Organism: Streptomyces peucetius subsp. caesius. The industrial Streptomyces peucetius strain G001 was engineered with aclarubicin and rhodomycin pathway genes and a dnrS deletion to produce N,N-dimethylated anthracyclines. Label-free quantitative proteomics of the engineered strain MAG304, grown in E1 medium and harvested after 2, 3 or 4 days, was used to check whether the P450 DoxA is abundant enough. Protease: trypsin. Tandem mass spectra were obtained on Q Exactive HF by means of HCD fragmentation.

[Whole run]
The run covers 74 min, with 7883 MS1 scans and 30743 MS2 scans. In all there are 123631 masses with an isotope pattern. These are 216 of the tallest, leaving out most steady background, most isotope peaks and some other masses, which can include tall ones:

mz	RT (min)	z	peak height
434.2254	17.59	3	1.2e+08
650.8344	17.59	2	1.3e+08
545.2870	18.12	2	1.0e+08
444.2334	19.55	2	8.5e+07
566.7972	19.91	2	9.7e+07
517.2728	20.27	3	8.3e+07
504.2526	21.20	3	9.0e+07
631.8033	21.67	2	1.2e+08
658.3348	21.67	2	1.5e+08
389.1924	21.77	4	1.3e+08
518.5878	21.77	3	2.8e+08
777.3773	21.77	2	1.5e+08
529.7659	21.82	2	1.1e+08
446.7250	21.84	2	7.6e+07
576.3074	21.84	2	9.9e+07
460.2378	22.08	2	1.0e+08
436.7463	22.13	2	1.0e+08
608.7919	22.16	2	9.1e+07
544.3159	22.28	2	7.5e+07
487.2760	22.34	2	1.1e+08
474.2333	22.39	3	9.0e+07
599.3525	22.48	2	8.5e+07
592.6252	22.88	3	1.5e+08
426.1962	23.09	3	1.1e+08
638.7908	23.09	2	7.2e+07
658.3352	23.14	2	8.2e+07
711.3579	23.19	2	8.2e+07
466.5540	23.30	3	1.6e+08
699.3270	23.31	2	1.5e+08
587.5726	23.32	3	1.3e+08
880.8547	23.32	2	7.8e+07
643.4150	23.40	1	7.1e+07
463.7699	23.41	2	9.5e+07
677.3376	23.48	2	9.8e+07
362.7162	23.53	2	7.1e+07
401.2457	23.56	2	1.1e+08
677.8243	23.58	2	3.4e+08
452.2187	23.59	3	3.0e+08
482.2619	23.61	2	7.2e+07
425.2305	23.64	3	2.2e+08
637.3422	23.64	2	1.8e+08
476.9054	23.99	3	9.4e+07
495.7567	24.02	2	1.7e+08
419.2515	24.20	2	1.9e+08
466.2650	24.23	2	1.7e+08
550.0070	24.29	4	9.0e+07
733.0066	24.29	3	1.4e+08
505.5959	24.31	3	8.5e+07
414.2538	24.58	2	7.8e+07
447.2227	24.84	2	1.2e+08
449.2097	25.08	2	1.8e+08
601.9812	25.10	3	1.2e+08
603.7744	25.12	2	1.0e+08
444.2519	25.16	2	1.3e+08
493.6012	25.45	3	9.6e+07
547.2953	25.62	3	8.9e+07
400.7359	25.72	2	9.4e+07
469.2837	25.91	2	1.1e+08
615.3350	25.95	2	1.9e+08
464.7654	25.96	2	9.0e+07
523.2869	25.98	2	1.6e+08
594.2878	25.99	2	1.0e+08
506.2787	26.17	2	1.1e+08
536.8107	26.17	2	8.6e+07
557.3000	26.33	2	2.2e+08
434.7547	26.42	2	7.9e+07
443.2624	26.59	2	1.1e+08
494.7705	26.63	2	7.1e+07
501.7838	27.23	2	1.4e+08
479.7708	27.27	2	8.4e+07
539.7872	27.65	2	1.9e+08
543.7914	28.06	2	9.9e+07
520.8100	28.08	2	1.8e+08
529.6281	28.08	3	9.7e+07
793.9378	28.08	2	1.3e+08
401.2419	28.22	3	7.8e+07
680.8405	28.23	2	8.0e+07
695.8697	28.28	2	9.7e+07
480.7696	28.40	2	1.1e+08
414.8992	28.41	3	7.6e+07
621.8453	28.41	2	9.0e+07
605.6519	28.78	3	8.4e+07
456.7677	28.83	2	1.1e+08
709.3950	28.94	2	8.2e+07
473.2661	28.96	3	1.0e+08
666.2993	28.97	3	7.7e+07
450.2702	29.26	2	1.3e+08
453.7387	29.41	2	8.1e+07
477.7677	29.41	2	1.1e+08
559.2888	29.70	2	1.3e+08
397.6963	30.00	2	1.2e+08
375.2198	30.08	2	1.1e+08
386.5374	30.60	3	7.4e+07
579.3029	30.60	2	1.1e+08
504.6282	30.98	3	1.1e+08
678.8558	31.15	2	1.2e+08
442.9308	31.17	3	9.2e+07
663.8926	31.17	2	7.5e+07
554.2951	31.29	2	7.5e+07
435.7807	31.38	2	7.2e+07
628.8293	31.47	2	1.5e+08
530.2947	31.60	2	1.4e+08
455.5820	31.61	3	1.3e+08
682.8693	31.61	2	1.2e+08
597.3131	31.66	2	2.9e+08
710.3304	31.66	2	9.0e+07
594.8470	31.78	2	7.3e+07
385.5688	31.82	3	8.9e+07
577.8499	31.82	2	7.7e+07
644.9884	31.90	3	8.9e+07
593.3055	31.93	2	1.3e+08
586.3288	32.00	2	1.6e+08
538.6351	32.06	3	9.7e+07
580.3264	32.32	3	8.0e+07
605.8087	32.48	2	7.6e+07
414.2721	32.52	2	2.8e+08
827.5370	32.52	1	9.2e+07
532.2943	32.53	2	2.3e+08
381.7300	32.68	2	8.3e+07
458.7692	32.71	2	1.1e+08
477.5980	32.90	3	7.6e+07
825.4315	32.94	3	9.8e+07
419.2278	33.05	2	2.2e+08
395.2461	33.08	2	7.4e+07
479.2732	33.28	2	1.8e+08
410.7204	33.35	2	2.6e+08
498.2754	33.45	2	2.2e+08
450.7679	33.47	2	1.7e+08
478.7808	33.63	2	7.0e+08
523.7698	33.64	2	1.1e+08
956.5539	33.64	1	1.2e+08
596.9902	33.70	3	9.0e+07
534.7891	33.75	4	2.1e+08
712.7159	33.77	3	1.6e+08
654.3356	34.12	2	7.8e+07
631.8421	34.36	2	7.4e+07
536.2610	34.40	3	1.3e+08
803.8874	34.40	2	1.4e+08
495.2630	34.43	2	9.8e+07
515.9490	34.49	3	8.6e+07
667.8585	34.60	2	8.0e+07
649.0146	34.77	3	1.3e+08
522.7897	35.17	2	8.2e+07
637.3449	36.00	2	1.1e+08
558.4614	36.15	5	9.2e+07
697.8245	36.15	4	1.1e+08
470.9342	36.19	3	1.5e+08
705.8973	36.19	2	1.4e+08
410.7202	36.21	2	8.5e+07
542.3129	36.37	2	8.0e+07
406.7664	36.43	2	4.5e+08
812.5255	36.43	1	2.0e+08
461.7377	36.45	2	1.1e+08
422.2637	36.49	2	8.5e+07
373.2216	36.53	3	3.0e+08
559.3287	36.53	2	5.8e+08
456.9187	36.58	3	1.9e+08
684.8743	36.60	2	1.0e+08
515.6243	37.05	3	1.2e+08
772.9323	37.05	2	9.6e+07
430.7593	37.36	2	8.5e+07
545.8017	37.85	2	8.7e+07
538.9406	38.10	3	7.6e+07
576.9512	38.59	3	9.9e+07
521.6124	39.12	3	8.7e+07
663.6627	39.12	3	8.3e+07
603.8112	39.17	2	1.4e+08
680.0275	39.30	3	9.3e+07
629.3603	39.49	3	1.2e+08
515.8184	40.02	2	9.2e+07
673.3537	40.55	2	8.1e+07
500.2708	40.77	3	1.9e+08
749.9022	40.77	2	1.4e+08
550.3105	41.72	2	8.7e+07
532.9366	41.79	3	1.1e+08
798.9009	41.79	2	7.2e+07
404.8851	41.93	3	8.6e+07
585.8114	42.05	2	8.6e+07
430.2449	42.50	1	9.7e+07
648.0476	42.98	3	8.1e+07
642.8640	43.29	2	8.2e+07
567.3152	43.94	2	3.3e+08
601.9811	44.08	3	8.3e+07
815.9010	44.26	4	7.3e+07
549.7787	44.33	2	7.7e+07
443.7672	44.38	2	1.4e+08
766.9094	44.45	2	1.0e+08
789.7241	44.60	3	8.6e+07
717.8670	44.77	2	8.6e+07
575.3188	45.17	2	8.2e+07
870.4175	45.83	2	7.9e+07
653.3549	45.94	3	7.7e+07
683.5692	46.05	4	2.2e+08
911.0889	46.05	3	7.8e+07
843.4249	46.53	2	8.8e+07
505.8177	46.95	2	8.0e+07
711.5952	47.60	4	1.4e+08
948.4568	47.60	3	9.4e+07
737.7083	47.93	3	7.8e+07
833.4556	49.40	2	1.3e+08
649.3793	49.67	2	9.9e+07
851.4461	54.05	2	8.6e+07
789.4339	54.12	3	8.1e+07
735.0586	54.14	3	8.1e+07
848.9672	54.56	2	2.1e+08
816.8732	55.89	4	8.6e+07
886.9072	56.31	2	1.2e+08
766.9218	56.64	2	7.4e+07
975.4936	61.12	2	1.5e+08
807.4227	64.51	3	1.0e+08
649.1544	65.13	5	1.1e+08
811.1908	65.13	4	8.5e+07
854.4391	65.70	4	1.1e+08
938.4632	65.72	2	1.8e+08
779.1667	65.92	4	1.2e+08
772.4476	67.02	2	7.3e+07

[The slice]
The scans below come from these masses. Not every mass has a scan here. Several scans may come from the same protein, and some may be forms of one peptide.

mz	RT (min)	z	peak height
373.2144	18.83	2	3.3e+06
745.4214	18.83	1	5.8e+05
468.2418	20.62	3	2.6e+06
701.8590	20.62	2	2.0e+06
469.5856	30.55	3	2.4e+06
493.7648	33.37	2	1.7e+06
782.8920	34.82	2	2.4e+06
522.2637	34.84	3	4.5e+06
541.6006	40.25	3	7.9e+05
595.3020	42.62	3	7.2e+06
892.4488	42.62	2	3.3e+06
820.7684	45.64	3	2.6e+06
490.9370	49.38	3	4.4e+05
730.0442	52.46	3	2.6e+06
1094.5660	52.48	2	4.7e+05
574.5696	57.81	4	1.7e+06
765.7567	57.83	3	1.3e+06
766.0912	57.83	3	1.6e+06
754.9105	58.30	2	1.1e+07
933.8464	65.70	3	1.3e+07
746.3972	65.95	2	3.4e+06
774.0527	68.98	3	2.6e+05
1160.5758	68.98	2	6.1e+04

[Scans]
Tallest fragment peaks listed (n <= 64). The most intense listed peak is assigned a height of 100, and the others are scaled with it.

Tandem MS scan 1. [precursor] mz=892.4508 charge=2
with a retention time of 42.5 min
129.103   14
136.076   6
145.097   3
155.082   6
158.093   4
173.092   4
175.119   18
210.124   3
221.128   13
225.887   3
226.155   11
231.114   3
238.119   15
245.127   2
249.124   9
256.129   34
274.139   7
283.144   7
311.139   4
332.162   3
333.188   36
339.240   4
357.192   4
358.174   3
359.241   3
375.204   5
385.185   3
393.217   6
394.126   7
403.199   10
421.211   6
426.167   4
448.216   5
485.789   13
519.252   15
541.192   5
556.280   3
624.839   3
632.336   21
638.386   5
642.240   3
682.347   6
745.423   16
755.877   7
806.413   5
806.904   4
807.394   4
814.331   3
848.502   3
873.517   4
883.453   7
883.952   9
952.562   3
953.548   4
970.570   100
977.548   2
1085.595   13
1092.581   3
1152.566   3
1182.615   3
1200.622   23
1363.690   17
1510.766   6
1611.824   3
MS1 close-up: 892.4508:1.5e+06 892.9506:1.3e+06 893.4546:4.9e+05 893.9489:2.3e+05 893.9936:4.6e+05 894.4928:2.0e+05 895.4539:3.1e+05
Putative peptide: ATTFYDDPKIIADASR
P(correct): 99%
Source protein: Pyridoxal 5'-phosphate synthase subunit PdxS (pdxS, A0ABY6I5F9)
Fragment annotation: 136.076 -> Y immonium, 145.097 -> a2, 155.082 -> b2-H2O, 158.093 -> y1-NH3, 173.092 -> b2, 175.119 -> y1, 221.128 -> int TF-CO, 226.155 -> int PK, 231.114 -> int TF-H2O, 245.127 -> y2-NH3, 249.124 -> int TF, 256.129 -> b3-H2O, 274.139 -> b3, 283.144 -> int FY-CO, 311.139 -> int FY, 333.188 -> y3, 339.240 -> int PKI, 393.217 -> a4, 394.126 -> int YDD, 403.199 -> b4-H2O, 421.211 -> b4, 426.167 -> int FYD, 448.216 -> y4, 485.789 -> y9++, 519.252 -> y5, 541.192 -> int FYDD, 632.336 -> y6, 638.386 -> int PKIIAD, 682.347 -> y12++, 745.423 -> y7, 755.877 -> y13++, 806.413 -> y14++, 814.331 -> b7, 873.517 -> y8, 952.562 -> y9-H2O, 953.548 -> y9-NH3, 970.570 -> y9, 1085.595 -> y10, 1152.566 -> b10, 1182.615 -> y11-H2O, 1200.622 -> y11, 1363.690 -> y12, 1510.766 -> y13

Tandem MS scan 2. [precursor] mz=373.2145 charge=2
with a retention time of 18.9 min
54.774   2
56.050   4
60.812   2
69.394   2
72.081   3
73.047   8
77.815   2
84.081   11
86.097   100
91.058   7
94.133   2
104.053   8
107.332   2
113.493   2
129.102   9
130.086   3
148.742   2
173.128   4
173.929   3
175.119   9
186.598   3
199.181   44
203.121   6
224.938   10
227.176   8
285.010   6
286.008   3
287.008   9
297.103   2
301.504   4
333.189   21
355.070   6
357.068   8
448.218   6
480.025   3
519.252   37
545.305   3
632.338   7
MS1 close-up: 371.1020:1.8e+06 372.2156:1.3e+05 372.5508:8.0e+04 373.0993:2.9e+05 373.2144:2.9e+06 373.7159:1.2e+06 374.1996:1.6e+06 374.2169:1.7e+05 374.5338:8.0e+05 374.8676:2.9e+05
Against scan 1, this peptide measures about 1038.47 Da lighter. The peaks in common include scan 1's y1, y3, y4, y5 and y6.
Putative peptide: IIADASR
P(correct): 90%
Competing matches: LLADASR (5%)
Source protein: Pyridoxal 5'-phosphate synthase subunit PdxS (pdxS, A0ABY6I5F9)
Fragment annotation (top candidate): 86.097 -> L/I immonium, 175.119 -> y1, 199.181 -> a2, 227.176 -> b2, 333.189 -> y3, 448.218 -> y4, 519.252 -> y5, 632.338 -> y6

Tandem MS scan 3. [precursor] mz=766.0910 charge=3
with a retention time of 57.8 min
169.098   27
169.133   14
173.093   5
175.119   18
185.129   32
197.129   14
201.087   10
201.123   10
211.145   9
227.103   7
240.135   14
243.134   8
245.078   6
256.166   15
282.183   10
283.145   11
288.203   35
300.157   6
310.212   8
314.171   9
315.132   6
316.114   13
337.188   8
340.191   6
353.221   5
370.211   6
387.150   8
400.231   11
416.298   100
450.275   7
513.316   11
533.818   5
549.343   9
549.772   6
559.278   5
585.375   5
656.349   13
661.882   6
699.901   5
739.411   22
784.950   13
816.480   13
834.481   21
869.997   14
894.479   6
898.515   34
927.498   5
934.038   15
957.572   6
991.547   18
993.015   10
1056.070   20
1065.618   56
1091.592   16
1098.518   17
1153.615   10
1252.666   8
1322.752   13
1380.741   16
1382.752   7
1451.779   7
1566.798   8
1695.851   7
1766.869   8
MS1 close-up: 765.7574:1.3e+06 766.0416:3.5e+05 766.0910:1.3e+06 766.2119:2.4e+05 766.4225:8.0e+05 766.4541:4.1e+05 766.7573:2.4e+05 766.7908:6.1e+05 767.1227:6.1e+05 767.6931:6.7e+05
Putative peptide: IAEDAGAVAVMALERVPADIRK selected as M+1
P(correct): 90%
Source protein: Pyridoxal 5'-phosphate synthase subunit PdxS (pdxS, A0ABY6I5F9)
Fragment annotation: 169.098 -> int PA, 169.133 -> int VP-CO, 173.093 -> int AE-CO, 185.129 -> b2, 197.129 -> int VP, 201.087 -> int AE, 243.134 -> int LE, 245.078 -> int ED, 300.157 -> int ADI, 314.171 -> b3, 315.132 -> int DAGA, 316.114 -> int AED, 387.150 -> int AEDA, 416.298 -> y3, 513.316 -> y4-H2O, 699.901 -> y12++, 784.950 -> y14++, 834.481 -> y15++, 869.997 -> y16++, 898.515 -> y17++, 934.038 -> y18++, 991.547 -> y19++, 1056.070 -> y20++, 1065.618 -> y9-H2O, 1091.592 -> y21++

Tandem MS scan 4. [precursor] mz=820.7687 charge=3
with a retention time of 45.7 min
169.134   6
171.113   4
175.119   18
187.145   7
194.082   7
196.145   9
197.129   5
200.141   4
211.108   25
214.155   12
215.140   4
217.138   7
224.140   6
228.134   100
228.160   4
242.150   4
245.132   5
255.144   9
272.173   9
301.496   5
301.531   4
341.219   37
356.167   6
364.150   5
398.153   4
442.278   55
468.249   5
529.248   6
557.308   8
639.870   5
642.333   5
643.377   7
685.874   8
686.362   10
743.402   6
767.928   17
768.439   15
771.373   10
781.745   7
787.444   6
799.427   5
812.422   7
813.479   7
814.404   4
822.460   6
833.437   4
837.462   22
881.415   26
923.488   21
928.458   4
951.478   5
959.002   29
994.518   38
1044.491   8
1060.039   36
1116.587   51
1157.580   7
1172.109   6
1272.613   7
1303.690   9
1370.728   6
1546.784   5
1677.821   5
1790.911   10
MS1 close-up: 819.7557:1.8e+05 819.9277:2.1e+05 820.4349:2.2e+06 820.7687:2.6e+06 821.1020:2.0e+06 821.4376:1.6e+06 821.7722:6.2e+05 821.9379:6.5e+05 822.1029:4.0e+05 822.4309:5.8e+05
Putative peptide: VQLMAAGDTLRPLAAHQEDGIPR selected as M+1
P(correct): 99%
Fragment annotation: 171.113 -> int GI, 175.119 -> y1, 187.145 -> int TL-CO, 197.129 -> int TL-H2O, 200.141 -> a2, 211.108 -> b2-NH3, 214.155 -> int QL-CO, 215.140 -> int TL, 217.138 -> int LM-CO, 228.134 -> b2, 242.150 -> int QL, 245.132 -> int LM, 255.144 -> y2-NH3, 272.173 -> y2, 341.219 -> b3, 442.278 -> y4, 557.308 -> y5, 814.404 -> y7, 837.462 -> y15++, 923.488 -> y17++, 951.478 -> y8, 959.002 -> y18++, 994.518 -> y19++, 1060.039 -> y20++, 1116.587 -> y21++, 1172.109 -> y22-NH3++, 1303.690 -> y12

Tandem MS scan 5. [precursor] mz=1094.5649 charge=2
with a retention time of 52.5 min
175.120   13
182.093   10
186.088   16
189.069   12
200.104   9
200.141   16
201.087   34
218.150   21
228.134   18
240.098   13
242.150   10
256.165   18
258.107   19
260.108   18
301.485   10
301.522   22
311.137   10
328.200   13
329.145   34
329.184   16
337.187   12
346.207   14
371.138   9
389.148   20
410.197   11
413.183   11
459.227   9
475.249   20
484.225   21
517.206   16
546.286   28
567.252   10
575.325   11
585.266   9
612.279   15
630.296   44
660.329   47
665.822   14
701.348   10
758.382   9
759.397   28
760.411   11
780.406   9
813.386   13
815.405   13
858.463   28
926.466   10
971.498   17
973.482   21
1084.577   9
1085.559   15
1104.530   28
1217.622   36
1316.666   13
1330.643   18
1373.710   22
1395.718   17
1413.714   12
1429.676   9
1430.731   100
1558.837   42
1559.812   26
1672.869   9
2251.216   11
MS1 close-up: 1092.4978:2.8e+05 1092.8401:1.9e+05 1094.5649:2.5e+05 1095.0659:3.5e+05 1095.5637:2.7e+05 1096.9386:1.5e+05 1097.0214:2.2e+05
Putative peptide: GMAEQLKGGVIMDVVNAEQAK
P(correct): 99%
Source protein: Pyridoxal 5'-phosphate synthase subunit PdxS (pdxS, A0ABY6I5F9)
Fragment annotation: 186.088 -> int NA, 189.069 -> b2, 200.104 -> int QA, 200.141 -> y2-H2O, 201.087 -> int AE, 218.150 -> y2, 240.098 -> int EQ-H2O, 242.150 -> int QL, 258.107 -> int EQ, 260.108 -> b3, 311.137 -> int AEQ-H2O, 328.200 -> y3-H2O, 329.145 -> int AEQ, 329.184 -> y3-NH3, 346.207 -> y3, 371.138 -> b4-H2O, 389.148 -> b4, 459.227 -> int VIMD, 475.249 -> y4, 517.206 -> b5, 546.286 -> y5, 612.279 -> b6-H2O, 630.296 -> b6, 660.329 -> y6, 665.822 -> b13++, 758.382 -> b7, 759.397 -> y7, 815.405 -> b8, 858.463 -> y8, 971.498 -> b10, 973.482 -> y9, 1084.577 -> b11, 1085.559 -> p-H2O++, 1104.530 -> y10, 1217.622 -> y11, 1316.666 -> y12, 1330.643 -> b13, 1373.710 -> y13, 1413.714 -> y14-NH3, 1430.731 -> y14, 1558.837 -> y15

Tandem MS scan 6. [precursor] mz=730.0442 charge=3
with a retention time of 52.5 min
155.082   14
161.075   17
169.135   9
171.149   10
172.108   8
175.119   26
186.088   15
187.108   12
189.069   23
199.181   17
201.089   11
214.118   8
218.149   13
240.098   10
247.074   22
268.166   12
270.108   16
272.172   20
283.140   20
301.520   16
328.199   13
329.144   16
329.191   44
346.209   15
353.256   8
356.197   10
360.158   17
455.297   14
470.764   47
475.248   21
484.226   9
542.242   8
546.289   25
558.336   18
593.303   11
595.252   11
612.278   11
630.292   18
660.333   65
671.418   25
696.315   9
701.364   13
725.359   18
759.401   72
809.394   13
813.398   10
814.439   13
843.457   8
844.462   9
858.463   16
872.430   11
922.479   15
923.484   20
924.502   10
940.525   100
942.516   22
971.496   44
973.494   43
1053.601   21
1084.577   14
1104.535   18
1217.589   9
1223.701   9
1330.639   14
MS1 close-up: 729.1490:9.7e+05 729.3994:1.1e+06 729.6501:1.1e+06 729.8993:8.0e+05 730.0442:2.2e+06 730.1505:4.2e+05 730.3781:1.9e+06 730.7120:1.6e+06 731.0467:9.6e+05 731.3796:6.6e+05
Same neutral mass as scan 5, in a different charge state and at about the same time. The peaks in common include scan 5's y3, y4, y5, y6, y7, y8, y9 and y10.
Putative peptide: GMAEQLKGGVIMDVVNAEQAK
P(correct): 99%
Source protein: Pyridoxal 5'-phosphate synthase subunit PdxS (pdxS, A0ABY6I5F9)
Fragment annotation: 161.075 -> a2, 189.069 -> b2, 214.118 -> int GGV, 218.149 -> y2, 328.199 -> y3-H2O, 329.144 -> int AEQ, 346.209 -> y3, 360.158 -> int IMD, 475.248 -> y4, 546.289 -> y5, 612.278 -> b6-H2O, 630.292 -> b6, 660.333 -> y6, 759.401 -> y7, 813.398 -> b16-NH3++, 858.463 -> y8, 872.430 -> b9, 971.496 -> b10, 973.494 -> y9, 1084.577 -> b11, 1104.535 -> y10, 1330.639 -> b13

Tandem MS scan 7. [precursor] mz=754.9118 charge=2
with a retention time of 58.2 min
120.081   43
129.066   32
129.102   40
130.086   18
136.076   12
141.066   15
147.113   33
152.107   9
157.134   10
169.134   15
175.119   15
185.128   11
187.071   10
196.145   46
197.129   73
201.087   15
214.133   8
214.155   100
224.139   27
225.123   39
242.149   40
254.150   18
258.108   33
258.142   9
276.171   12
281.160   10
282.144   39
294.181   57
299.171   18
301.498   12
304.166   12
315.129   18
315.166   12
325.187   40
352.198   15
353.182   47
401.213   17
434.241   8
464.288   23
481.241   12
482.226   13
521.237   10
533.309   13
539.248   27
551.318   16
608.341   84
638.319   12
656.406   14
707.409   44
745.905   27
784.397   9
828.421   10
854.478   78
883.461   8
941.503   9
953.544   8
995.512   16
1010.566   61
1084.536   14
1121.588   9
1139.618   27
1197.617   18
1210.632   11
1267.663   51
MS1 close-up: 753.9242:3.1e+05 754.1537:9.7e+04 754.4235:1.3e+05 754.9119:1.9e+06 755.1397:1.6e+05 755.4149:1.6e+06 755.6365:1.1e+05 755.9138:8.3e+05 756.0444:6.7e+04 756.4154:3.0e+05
Putative peptide: QLGAEGVFVGSGIFK
P(correct): 99%
Source protein: Pyridoxal 5'-phosphate synthase subunit PdxS (pdxS, A0ABY6I5F9)
Fragment annotation: 120.081 -> F immonium, 129.066 -> int GA, 129.102 -> y1-H2O, 130.086 -> y1-NH3, 147.113 -> y1, 187.071 -> int EG, 201.087 -> int AE, 214.155 -> a2, 224.139 -> b2-H2O, 225.123 -> b2-NH3, 242.149 -> b2, 258.108 -> int GAE, 258.142 -> int SGI, 276.171 -> y2-H2O, 281.160 -> b3-H2O, 282.144 -> b3-NH3, 294.181 -> y2, 299.171 -> b3, 304.166 -> int GVF, 315.129 -> int GAEG, 315.166 -> int GSGI, 352.198 -> b4-H2O, 353.182 -> b4-NH3, 464.288 -> y4, 481.241 -> b5-H2O, 482.226 -> b5-NH3, 533.309 -> y5-H2O, 539.248 -> b6-NH3, 551.318 -> y5, 608.341 -> y6, 638.319 -> b7-NH3, 707.409 -> y7, 745.905 -> p-H2O++, 784.397 -> b8-H2O, 854.478 -> y8, 883.461 -> b9-H2O, 953.544 -> y9, 1010.566 -> y10, 1084.536 -> b12-H2O, 1121.588 -> y11-H2O, 1139.618 -> y11, 1197.617 -> b13-H2O, 1267.663 -> y13

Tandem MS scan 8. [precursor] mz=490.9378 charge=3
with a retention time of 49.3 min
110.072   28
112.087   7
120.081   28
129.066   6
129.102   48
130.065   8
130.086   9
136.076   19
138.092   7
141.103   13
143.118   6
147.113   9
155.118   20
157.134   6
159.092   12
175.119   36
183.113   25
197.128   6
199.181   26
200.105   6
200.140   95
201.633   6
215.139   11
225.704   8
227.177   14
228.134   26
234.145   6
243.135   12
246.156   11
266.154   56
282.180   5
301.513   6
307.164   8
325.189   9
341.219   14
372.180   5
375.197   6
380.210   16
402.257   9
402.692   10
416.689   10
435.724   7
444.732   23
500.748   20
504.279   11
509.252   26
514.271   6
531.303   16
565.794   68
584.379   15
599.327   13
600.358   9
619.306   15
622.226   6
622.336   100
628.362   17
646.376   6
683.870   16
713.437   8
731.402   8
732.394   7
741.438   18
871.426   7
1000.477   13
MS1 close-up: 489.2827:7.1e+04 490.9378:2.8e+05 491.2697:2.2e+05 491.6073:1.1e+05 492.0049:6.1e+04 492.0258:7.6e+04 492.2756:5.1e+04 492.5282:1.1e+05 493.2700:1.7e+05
Putative peptide: NLLLEELDERAR
P(correct): 99%
Fragment annotation: 112.087 -> R-NH3 immonium, 175.119 -> y1, 199.181 -> int LL-CO, 200.140 -> a2, 201.633 -> y3++, 215.139 -> int LE-CO, 227.177 -> int LL, 228.134 -> b2, 243.135 -> int LE, 246.156 -> y2, 266.154 -> y4++, 341.219 -> b3, 372.180 -> int LEE, 380.210 -> y6++, 402.257 -> y3, 435.724 -> y7-H2O++, 444.732 -> y7++, 509.252 -> y8++, 514.271 -> y4-NH3, 531.303 -> y4, 565.794 -> y9++, 622.336 -> y10++, 871.426 -> y7-NH3, 1000.477 -> y8-NH3

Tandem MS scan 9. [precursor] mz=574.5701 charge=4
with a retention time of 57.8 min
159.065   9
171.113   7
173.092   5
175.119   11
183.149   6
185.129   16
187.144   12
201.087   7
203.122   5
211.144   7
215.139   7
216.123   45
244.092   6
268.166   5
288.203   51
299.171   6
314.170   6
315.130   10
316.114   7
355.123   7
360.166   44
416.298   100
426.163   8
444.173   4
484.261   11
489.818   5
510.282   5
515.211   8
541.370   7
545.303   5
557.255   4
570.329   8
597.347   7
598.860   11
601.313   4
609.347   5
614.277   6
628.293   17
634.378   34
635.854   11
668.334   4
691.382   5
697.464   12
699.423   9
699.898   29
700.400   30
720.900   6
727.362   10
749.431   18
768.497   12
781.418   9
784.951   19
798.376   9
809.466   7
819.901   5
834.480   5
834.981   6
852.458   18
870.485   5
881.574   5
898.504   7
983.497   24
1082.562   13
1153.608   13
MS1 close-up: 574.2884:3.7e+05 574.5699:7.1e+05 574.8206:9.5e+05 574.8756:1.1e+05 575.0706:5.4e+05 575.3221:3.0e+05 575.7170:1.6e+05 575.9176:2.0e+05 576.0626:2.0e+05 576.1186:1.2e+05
Putative peptide: IAEDAGAVAVMALERVPADIRK
P(correct): 99%
Source protein: Pyridoxal 5'-phosphate synthase subunit PdxS (pdxS, A0ABY6I5F9)
Fragment annotation: 185.129 -> b2, 244.092 -> int DAG, 268.166 -> int VPA, 299.171 -> int AGAV, 314.170 -> b3, 315.130 -> int DAGA, 316.114 -> int AED, 416.298 -> y3, 557.255 -> b6, 598.860 -> y10++, 628.293 -> b7, 634.378 -> y11++, 691.382 -> y12-NH3++, 699.898 -> y12++, 700.400 -> y12++ isotope, 727.362 -> b8, 749.431 -> y13++, 784.951 -> y14++, 834.480 -> y15++, 834.981 -> y15++ isotope, 898.504 -> y17++

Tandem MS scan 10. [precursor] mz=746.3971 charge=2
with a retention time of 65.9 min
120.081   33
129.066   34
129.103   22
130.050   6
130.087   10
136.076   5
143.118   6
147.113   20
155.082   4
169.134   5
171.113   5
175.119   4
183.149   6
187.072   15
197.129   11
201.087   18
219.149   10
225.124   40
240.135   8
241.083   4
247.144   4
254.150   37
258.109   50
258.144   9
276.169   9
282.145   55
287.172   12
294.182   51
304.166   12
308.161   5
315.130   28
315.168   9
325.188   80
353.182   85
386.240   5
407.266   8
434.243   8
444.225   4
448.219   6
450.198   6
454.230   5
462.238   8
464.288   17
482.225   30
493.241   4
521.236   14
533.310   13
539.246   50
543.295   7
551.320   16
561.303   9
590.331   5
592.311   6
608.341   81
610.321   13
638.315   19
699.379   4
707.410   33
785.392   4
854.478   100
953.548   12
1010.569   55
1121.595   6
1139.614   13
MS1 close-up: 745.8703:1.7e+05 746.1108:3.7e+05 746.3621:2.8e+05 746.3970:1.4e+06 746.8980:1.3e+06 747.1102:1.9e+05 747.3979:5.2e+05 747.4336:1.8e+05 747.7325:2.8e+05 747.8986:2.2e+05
Against scan 7, the neutral mass is about 17.03 Da lighter. Shared peaks include that scan's y4, y5, y6, y7, y8, y9, y10 and y11. Moved by the same mass: scan 7's b2 to 225.124, b3 to 282.145.
Putative peptide: [-17.0265]-QLGAEGVFVGSGIFK
P(correct): 99%
Source protein: Pyridoxal 5'-phosphate synthase subunit PdxS (pdxS, A0ABY6I5F9)
Fragment annotation: 120.081 -> F immonium, 129.066 -> int GA, 129.103 -> y1-H2O, 130.087 -> y1-NH3, 143.118 -> int LG-CO, 147.113 -> y1, 171.113 -> int LG, 187.072 -> int EG, 197.129 -> a2, 201.087 -> int AE, 219.149 -> int VF-CO, 225.124 -> b2, 240.135 -> int SGI-H2O, 247.144 -> int VF, 254.150 -> a3, 258.109 -> int GAE, 258.144 -> int SGI, 276.169 -> y2-H2O, 282.145 -> b3, 294.182 -> y2, 304.166 -> int GVF, 315.130 -> int GAEG, 315.168 -> int GSGI, 325.188 -> a4, 353.182 -> b4, 407.266 -> y3, 454.230 -> a5, 464.288 -> y4, 482.225 -> b5, 521.236 -> b6-H2O, 533.310 -> y5-H2O, 539.246 -> b6, 551.320 -> y5, 561.303 -> y11-H2O++, 590.331 -> y6-H2O, 608.341 -> y6, 610.321 -> a7, 638.315 -> b7, 707.410 -> y7, 854.478 -> y8, 953.548 -> y9, 1010.569 -> y10, 1121.595 -> y11-H2O, 1139.614 -> y11

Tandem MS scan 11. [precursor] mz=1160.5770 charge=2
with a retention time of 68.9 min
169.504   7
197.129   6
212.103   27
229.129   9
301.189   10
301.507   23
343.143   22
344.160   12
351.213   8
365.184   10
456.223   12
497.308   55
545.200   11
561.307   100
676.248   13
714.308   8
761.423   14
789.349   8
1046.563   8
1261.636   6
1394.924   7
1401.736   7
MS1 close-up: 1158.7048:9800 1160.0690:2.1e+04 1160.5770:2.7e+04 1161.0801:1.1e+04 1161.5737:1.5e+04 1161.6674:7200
Putative peptide: MSDPNMIEEIIDAVSIPVM[+15.9949]AK selected as M+1
P(correct): 90%
Source protein: Pyridoxal 5'-phosphate synthase subunit PdxS (pdxS, A0ABY6I5F9)
Fragment annotation: 197.129 -> int PV, 212.103 -> int PN, 301.189 -> y3-CH4SO, 343.143 -> int PNM, 365.184 -> y3, 497.308 -> y5-CH4SO, 545.200 -> b5, 561.307 -> y5, 676.248 -> b6, 714.308 -> int PNMIEE, 761.423 -> y7, 1046.563 -> y10

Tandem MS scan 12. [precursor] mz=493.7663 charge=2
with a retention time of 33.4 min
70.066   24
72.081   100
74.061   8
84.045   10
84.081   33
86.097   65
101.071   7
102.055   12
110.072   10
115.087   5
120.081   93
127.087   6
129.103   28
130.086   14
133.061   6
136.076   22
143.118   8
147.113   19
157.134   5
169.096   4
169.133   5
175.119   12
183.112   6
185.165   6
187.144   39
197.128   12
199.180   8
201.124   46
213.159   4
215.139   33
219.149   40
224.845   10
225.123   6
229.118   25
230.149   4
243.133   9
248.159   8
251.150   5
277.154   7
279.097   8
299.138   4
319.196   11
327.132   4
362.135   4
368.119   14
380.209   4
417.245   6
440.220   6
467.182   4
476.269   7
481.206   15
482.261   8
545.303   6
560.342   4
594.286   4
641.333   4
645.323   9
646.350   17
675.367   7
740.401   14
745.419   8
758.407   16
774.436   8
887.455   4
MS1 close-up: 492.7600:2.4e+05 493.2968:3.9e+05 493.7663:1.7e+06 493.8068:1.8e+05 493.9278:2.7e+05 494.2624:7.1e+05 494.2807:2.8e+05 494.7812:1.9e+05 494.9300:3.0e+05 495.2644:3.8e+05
Putative peptide: VELYYATK
P(correct): 99%
Fragment annotation: 72.081 -> V immonium, 74.061 -> T immonium, 84.045 -> E-H2O immonium, 84.081 -> K-NH3 immonium, 86.097 -> L/I immonium, 102.055 -> E immonium, 129.103 -> y1-H2O, 130.086 -> y1-NH3, 136.076 -> Y immonium, 147.113 -> y1, 201.124 -> a2, 229.118 -> b2, 230.149 -> y2-H2O, 248.159 -> y2, 319.196 -> y3, 440.220 -> int LYY, 482.261 -> y4, 645.323 -> y5, 740.401 -> y6-H2O, 758.407 -> y6, 887.455 -> y7

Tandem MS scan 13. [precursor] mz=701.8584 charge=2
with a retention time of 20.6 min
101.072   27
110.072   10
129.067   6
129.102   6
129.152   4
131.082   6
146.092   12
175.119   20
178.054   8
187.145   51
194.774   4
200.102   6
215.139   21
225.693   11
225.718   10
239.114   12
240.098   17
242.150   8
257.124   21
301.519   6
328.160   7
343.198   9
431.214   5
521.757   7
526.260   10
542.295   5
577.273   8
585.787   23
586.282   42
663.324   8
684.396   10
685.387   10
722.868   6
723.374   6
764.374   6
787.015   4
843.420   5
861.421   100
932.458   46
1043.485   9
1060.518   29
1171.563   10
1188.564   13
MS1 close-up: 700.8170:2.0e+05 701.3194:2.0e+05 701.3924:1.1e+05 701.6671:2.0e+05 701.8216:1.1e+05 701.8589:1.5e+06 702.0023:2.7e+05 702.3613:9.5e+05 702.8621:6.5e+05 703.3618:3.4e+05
Putative peptide: TLQQAPTHTSYR
P(correct): 99%
Fragment annotation: 101.072 -> Q immonium, 110.072 -> H immonium, 175.119 -> y1, 187.145 -> a2, 200.102 -> int QA, 215.139 -> b2, 239.114 -> int TH, 242.150 -> int LQ, 257.124 -> int QQ, 328.160 -> int QQA, 343.198 -> b3, 431.214 -> y7++, 521.757 -> y9-H2O++, 526.260 -> y4, 542.295 -> b5, 585.787 -> y10-H2O++, 586.282 -> y10-NH3++, 663.324 -> y5, 723.374 -> b7-NH3, 764.374 -> y6, 843.420 -> y7-H2O, 861.421 -> y7, 932.458 -> y8, 1043.485 -> y9-NH3, 1060.518 -> y9, 1171.563 -> y10-NH3, 1188.564 -> y10

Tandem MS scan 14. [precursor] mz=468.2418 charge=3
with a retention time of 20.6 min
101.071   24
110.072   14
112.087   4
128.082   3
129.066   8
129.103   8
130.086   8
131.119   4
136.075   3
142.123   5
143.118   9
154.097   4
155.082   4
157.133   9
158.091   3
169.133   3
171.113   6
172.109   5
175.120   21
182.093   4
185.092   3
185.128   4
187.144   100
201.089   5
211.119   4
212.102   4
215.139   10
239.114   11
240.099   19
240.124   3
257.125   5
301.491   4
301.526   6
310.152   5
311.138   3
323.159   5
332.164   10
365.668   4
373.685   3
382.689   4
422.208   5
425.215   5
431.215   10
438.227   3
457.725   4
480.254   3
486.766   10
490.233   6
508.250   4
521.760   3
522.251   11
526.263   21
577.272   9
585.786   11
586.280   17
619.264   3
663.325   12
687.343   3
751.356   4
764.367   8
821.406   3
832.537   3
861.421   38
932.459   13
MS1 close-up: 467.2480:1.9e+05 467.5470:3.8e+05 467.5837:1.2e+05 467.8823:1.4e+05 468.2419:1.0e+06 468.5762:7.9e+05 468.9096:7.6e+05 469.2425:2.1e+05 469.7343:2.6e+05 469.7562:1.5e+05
The same neutral mass as scan 13, in a different charge state and at about the same time. Recurring here: that scan's b2, y1, y4, y5, y6, y7, y7++ and y8.
Putative peptide: TLQQAPTHTSYR
P(correct): 99%
Fragment annotation: 101.071 -> Q immonium, 110.072 -> H immonium, 112.087 -> R-NH3 immonium, 136.075 -> Y immonium, 158.091 -> y1-NH3, 175.120 -> y1, 187.144 -> a2, 211.119 -> int TH-CO, 215.139 -> b2, 239.114 -> int TH, 257.125 -> int QQ, 323.159 -> y5-H2O++, 332.164 -> y5++, 373.685 -> y6-H2O++, 382.689 -> y6++, 422.208 -> y7-H2O++, 425.215 -> y3, 431.215 -> y7++, 457.725 -> y8-H2O++, 508.250 -> y4-H2O, 521.760 -> y9-H2O++, 522.251 -> y9-NH3++, 526.263 -> y4, 585.786 -> y10-H2O++, 586.280 -> y10-NH3++, 663.325 -> y5, 764.367 -> y6, 861.421 -> y7, 932.459 -> y8

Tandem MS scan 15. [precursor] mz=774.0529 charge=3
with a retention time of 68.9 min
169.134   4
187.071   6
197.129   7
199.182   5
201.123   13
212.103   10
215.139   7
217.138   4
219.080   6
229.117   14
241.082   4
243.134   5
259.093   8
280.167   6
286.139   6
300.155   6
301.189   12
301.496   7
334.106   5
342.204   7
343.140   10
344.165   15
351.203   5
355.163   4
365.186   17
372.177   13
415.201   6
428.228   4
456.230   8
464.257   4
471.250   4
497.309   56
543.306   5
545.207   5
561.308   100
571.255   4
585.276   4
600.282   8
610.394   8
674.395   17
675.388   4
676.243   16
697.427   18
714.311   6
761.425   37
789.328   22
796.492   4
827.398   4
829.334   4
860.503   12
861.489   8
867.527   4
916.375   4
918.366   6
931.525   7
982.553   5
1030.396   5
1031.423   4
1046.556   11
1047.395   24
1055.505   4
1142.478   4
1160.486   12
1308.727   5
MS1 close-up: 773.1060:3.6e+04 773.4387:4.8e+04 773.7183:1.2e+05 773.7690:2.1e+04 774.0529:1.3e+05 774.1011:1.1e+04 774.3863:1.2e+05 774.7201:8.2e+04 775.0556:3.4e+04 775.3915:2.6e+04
Putative peptide: MSDPNMIEEIIDAVSIPVM[+15.9949]AK selected as M+1
P(correct): 99%
Source protein: Pyridoxal 5'-phosphate synthase subunit PdxS (pdxS, A0ABY6I5F9)
Fragment annotation: 169.134 -> int PV-CO, 187.071 -> int DA, 197.129 -> int PV, 201.123 -> y2-NH3, 212.103 -> int PN, 215.139 -> int IE-CO, 219.080 -> b2, 229.117 -> int ID, 241.082 -> int EE-H2O, 243.134 -> int IE, 259.093 -> int EE, 286.139 -> int DAV, 300.155 -> int IDA, 301.189 -> y3-CH4SO, 334.106 -> b3, 342.204 -> int IID, 344.165 -> int PVM[+15.9949], 365.186 -> y3, 372.177 -> int IEE, 415.201 -> int PVM[+15.9949]A, 456.230 -> int PNMI, 464.257 -> y4, 497.309 -> y5-CH4SO, 545.207 -> b5, 561.308 -> y5, 610.394 -> y6-CH4SO, 674.395 -> y6, 676.243 -> b6, 697.427 -> y7-CH4SO, 714.311 -> int PNMIEE, 761.425 -> y7, 789.328 -> b7, 796.492 -> y8-CH4SO, 860.503 -> y8, 867.527 -> y9-CH4SO, 918.366 -> b8, 931.525 -> y9, 982.553 -> y10-CH4SO, 1030.396 -> b9-NH3, 1046.556 -> y10, 1047.395 -> b9, 1142.478 -> b10-H2O, 1160.486 -> b10

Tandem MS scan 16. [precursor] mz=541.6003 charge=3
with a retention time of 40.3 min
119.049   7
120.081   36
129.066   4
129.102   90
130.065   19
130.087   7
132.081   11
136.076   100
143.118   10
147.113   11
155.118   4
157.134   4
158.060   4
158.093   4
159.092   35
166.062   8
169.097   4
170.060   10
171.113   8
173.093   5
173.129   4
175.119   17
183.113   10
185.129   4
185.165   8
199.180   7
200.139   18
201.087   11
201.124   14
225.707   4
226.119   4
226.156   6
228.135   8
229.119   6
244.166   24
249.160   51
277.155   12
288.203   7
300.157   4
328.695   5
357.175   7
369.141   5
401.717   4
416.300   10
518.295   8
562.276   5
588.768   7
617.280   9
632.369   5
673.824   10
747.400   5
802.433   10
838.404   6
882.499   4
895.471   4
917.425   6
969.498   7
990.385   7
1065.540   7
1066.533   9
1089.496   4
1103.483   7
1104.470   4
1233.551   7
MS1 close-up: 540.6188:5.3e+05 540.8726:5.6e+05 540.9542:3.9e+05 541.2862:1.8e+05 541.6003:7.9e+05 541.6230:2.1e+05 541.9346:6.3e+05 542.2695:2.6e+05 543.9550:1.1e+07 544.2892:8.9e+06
Putative peptide: YLLGSGDDSREWPK
P(correct): 99%
Fragment annotation: 129.102 -> y1-H2O, 130.087 -> y1-NH3, 136.076 -> Y immonium, 147.113 -> y1, 159.092 -> W immonium, 226.156 -> y2-H2O, 244.166 -> y2, 249.160 -> a2, 277.155 -> b2, 401.717 -> y6++, 588.768 -> y10++, 617.280 -> y11++, 673.824 -> y12++, 1089.496 -> y9, 1233.551 -> y11

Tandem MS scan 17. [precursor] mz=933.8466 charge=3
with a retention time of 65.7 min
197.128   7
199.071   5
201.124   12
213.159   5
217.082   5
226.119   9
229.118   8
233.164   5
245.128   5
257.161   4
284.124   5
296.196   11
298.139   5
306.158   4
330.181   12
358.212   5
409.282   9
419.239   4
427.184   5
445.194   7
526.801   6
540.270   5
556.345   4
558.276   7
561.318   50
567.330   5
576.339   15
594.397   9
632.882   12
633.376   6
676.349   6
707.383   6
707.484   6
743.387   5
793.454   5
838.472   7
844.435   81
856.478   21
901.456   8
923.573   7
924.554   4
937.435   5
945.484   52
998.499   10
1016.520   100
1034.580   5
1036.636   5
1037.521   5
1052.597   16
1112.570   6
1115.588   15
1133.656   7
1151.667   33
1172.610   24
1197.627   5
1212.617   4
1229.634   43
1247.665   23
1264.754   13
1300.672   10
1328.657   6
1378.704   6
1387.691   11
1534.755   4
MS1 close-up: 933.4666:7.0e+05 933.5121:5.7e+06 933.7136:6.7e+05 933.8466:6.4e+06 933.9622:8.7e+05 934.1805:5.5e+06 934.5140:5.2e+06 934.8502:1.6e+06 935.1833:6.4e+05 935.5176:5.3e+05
Putative peptide: EVSELGKLPVVLFSAGGVATPADAALMR selected as M+1
P(correct): 99%
Source protein: Pyridoxal 5'-phosphate synthase subunit PdxS (pdxS, A0ABY6I5F9)
Fragment annotation: 197.128 -> int PV, 199.071 -> int SE-H2O, 201.124 -> a2, 213.159 -> int VL, 217.082 -> int SE, 229.118 -> b2, 284.124 -> int PAD, 296.196 -> int PVV, 298.139 -> b3-H2O, 306.158 -> y2, 409.282 -> int LPVV, 419.239 -> y3, 427.184 -> b4-H2O, 445.194 -> b4, 526.801 -> b10++, 540.270 -> b5-H2O, 556.345 -> int PVVLF, 558.276 -> b5, 561.318 -> y5, 567.330 -> b11-H2O++, 576.339 -> b11++, 632.882 -> b12++, 676.349 -> y6, 743.387 -> b7, 838.472 -> b8-H2O, 844.435 -> y8, 856.478 -> b8, 945.484 -> y9, 998.499 -> y10-H2O, 1016.520 -> y10, 1034.580 -> b10-H2O, 1052.597 -> b10, 1115.588 -> y11, 1133.656 -> b11-H2O, 1151.667 -> b11, 1172.610 -> y12, 1212.617 -> y13-NH3, 1229.634 -> y13, 1264.754 -> b12, 1300.672 -> y14, 1387.691 -> y15, 1534.755 -> y16

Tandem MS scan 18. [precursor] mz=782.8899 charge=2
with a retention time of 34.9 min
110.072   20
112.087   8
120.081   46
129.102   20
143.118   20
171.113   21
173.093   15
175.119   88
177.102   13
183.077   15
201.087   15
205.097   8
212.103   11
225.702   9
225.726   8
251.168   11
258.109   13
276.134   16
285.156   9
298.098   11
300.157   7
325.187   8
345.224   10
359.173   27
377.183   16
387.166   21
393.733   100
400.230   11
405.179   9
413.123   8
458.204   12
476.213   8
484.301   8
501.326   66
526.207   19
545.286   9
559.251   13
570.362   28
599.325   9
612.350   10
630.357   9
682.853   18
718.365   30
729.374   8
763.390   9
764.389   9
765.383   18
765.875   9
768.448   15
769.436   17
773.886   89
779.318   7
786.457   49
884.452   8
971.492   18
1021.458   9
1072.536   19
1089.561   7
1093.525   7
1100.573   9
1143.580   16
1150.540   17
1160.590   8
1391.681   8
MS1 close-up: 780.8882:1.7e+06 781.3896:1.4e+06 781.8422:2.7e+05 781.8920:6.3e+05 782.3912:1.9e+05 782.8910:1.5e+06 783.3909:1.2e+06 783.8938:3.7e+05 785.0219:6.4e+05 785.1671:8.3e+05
Putative peptide: EAGFATSDGLDAVRR
P(correct): 99%
Fragment annotation: 112.087 -> R-NH3 immonium, 120.081 -> F immonium, 143.118 -> int GL-CO, 171.113 -> int GL, 173.093 -> a2, 175.119 -> y1, 177.102 -> int GF-CO, 183.077 -> b2-H2O, 201.087 -> b2, 205.097 -> int GF, 258.109 -> b3, 276.134 -> int AGF, 300.157 -> int LDA, 377.183 -> a4, 387.166 -> b4-H2O, 393.733 -> y7++, 405.179 -> b4, 458.204 -> b5-H2O, 476.213 -> b5, 484.301 -> y4-NH3, 501.326 -> y4, 545.286 -> y10++, 559.251 -> b6-H2O, 599.325 -> y5-NH3, 682.853 -> y13++, 718.365 -> y14++, 768.448 -> y7-H2O, 769.436 -> y7-NH3, 773.886 -> p-H2O++, 779.318 -> b8, 786.457 -> y7, 884.452 -> y8-NH3, 971.492 -> y9-NH3, 1072.536 -> y10-NH3, 1089.561 -> y10, 1143.580 -> y11-NH3, 1160.590 -> y11

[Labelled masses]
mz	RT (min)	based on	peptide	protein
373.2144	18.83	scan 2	IIADASR	pdxS
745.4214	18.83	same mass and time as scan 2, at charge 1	IIADASR	pdxS
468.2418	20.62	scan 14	TLQQAPTHTSYR	-
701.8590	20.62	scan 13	TLQQAPTHTSYR	-
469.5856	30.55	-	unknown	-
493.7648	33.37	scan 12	VELYYATK	-
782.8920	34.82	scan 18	EAGFATSDGLDAVRR	-
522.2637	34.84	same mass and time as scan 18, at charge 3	EAGFATSDGLDAVRR	-
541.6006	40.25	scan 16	YLLGSGDDSREWPK	-
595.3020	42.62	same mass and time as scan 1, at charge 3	ATTFYDDPKIIADASR	pdxS
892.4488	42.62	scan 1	ATTFYDDPKIIADASR	pdxS
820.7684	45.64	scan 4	VQLMAAGDTLRPLAAHQEDGIPR selected as M+1	-
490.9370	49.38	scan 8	NLLLEELDERAR	-
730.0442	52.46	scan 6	GMAEQLKGGVIMDVVNAEQAK	pdxS
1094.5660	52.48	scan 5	GMAEQLKGGVIMDVVNAEQAK	pdxS
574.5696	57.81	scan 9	IAEDAGAVAVMALERVPADIRK	pdxS
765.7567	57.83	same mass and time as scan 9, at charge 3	IAEDAGAVAVMALERVPADIRK	pdxS
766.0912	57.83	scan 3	IAEDAGAVAVMALERVPADIRK selected as M+1	pdxS
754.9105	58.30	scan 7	QLGAEGVFVGSGIFK	pdxS
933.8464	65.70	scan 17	EVSELGKLPVVLFSAGGVATPADAALMR selected as M+1	pdxS
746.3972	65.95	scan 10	[-17.0265]-QLGAEGVFVGSGIFK	pdxS
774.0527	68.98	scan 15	MSDPNMIEEIIDAVSIPVM[+15.9949]AK selected as M+1	pdxS
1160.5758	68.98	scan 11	MSDPNMIEEIIDAVSIPVM[+15.9949]AK selected as M+1	pdxS

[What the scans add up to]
- Scans 1, 2, 3, 5, 6, 7, 9, 10, 11, 15 and 17: 7 peptides of Pyridoxal 5'-phosphate synthase subunit PdxS (pdxS, A0ABY6I5F9). These scans cover residues 20-62, 69-89, 206-248 and 262-277 of its 302 residues.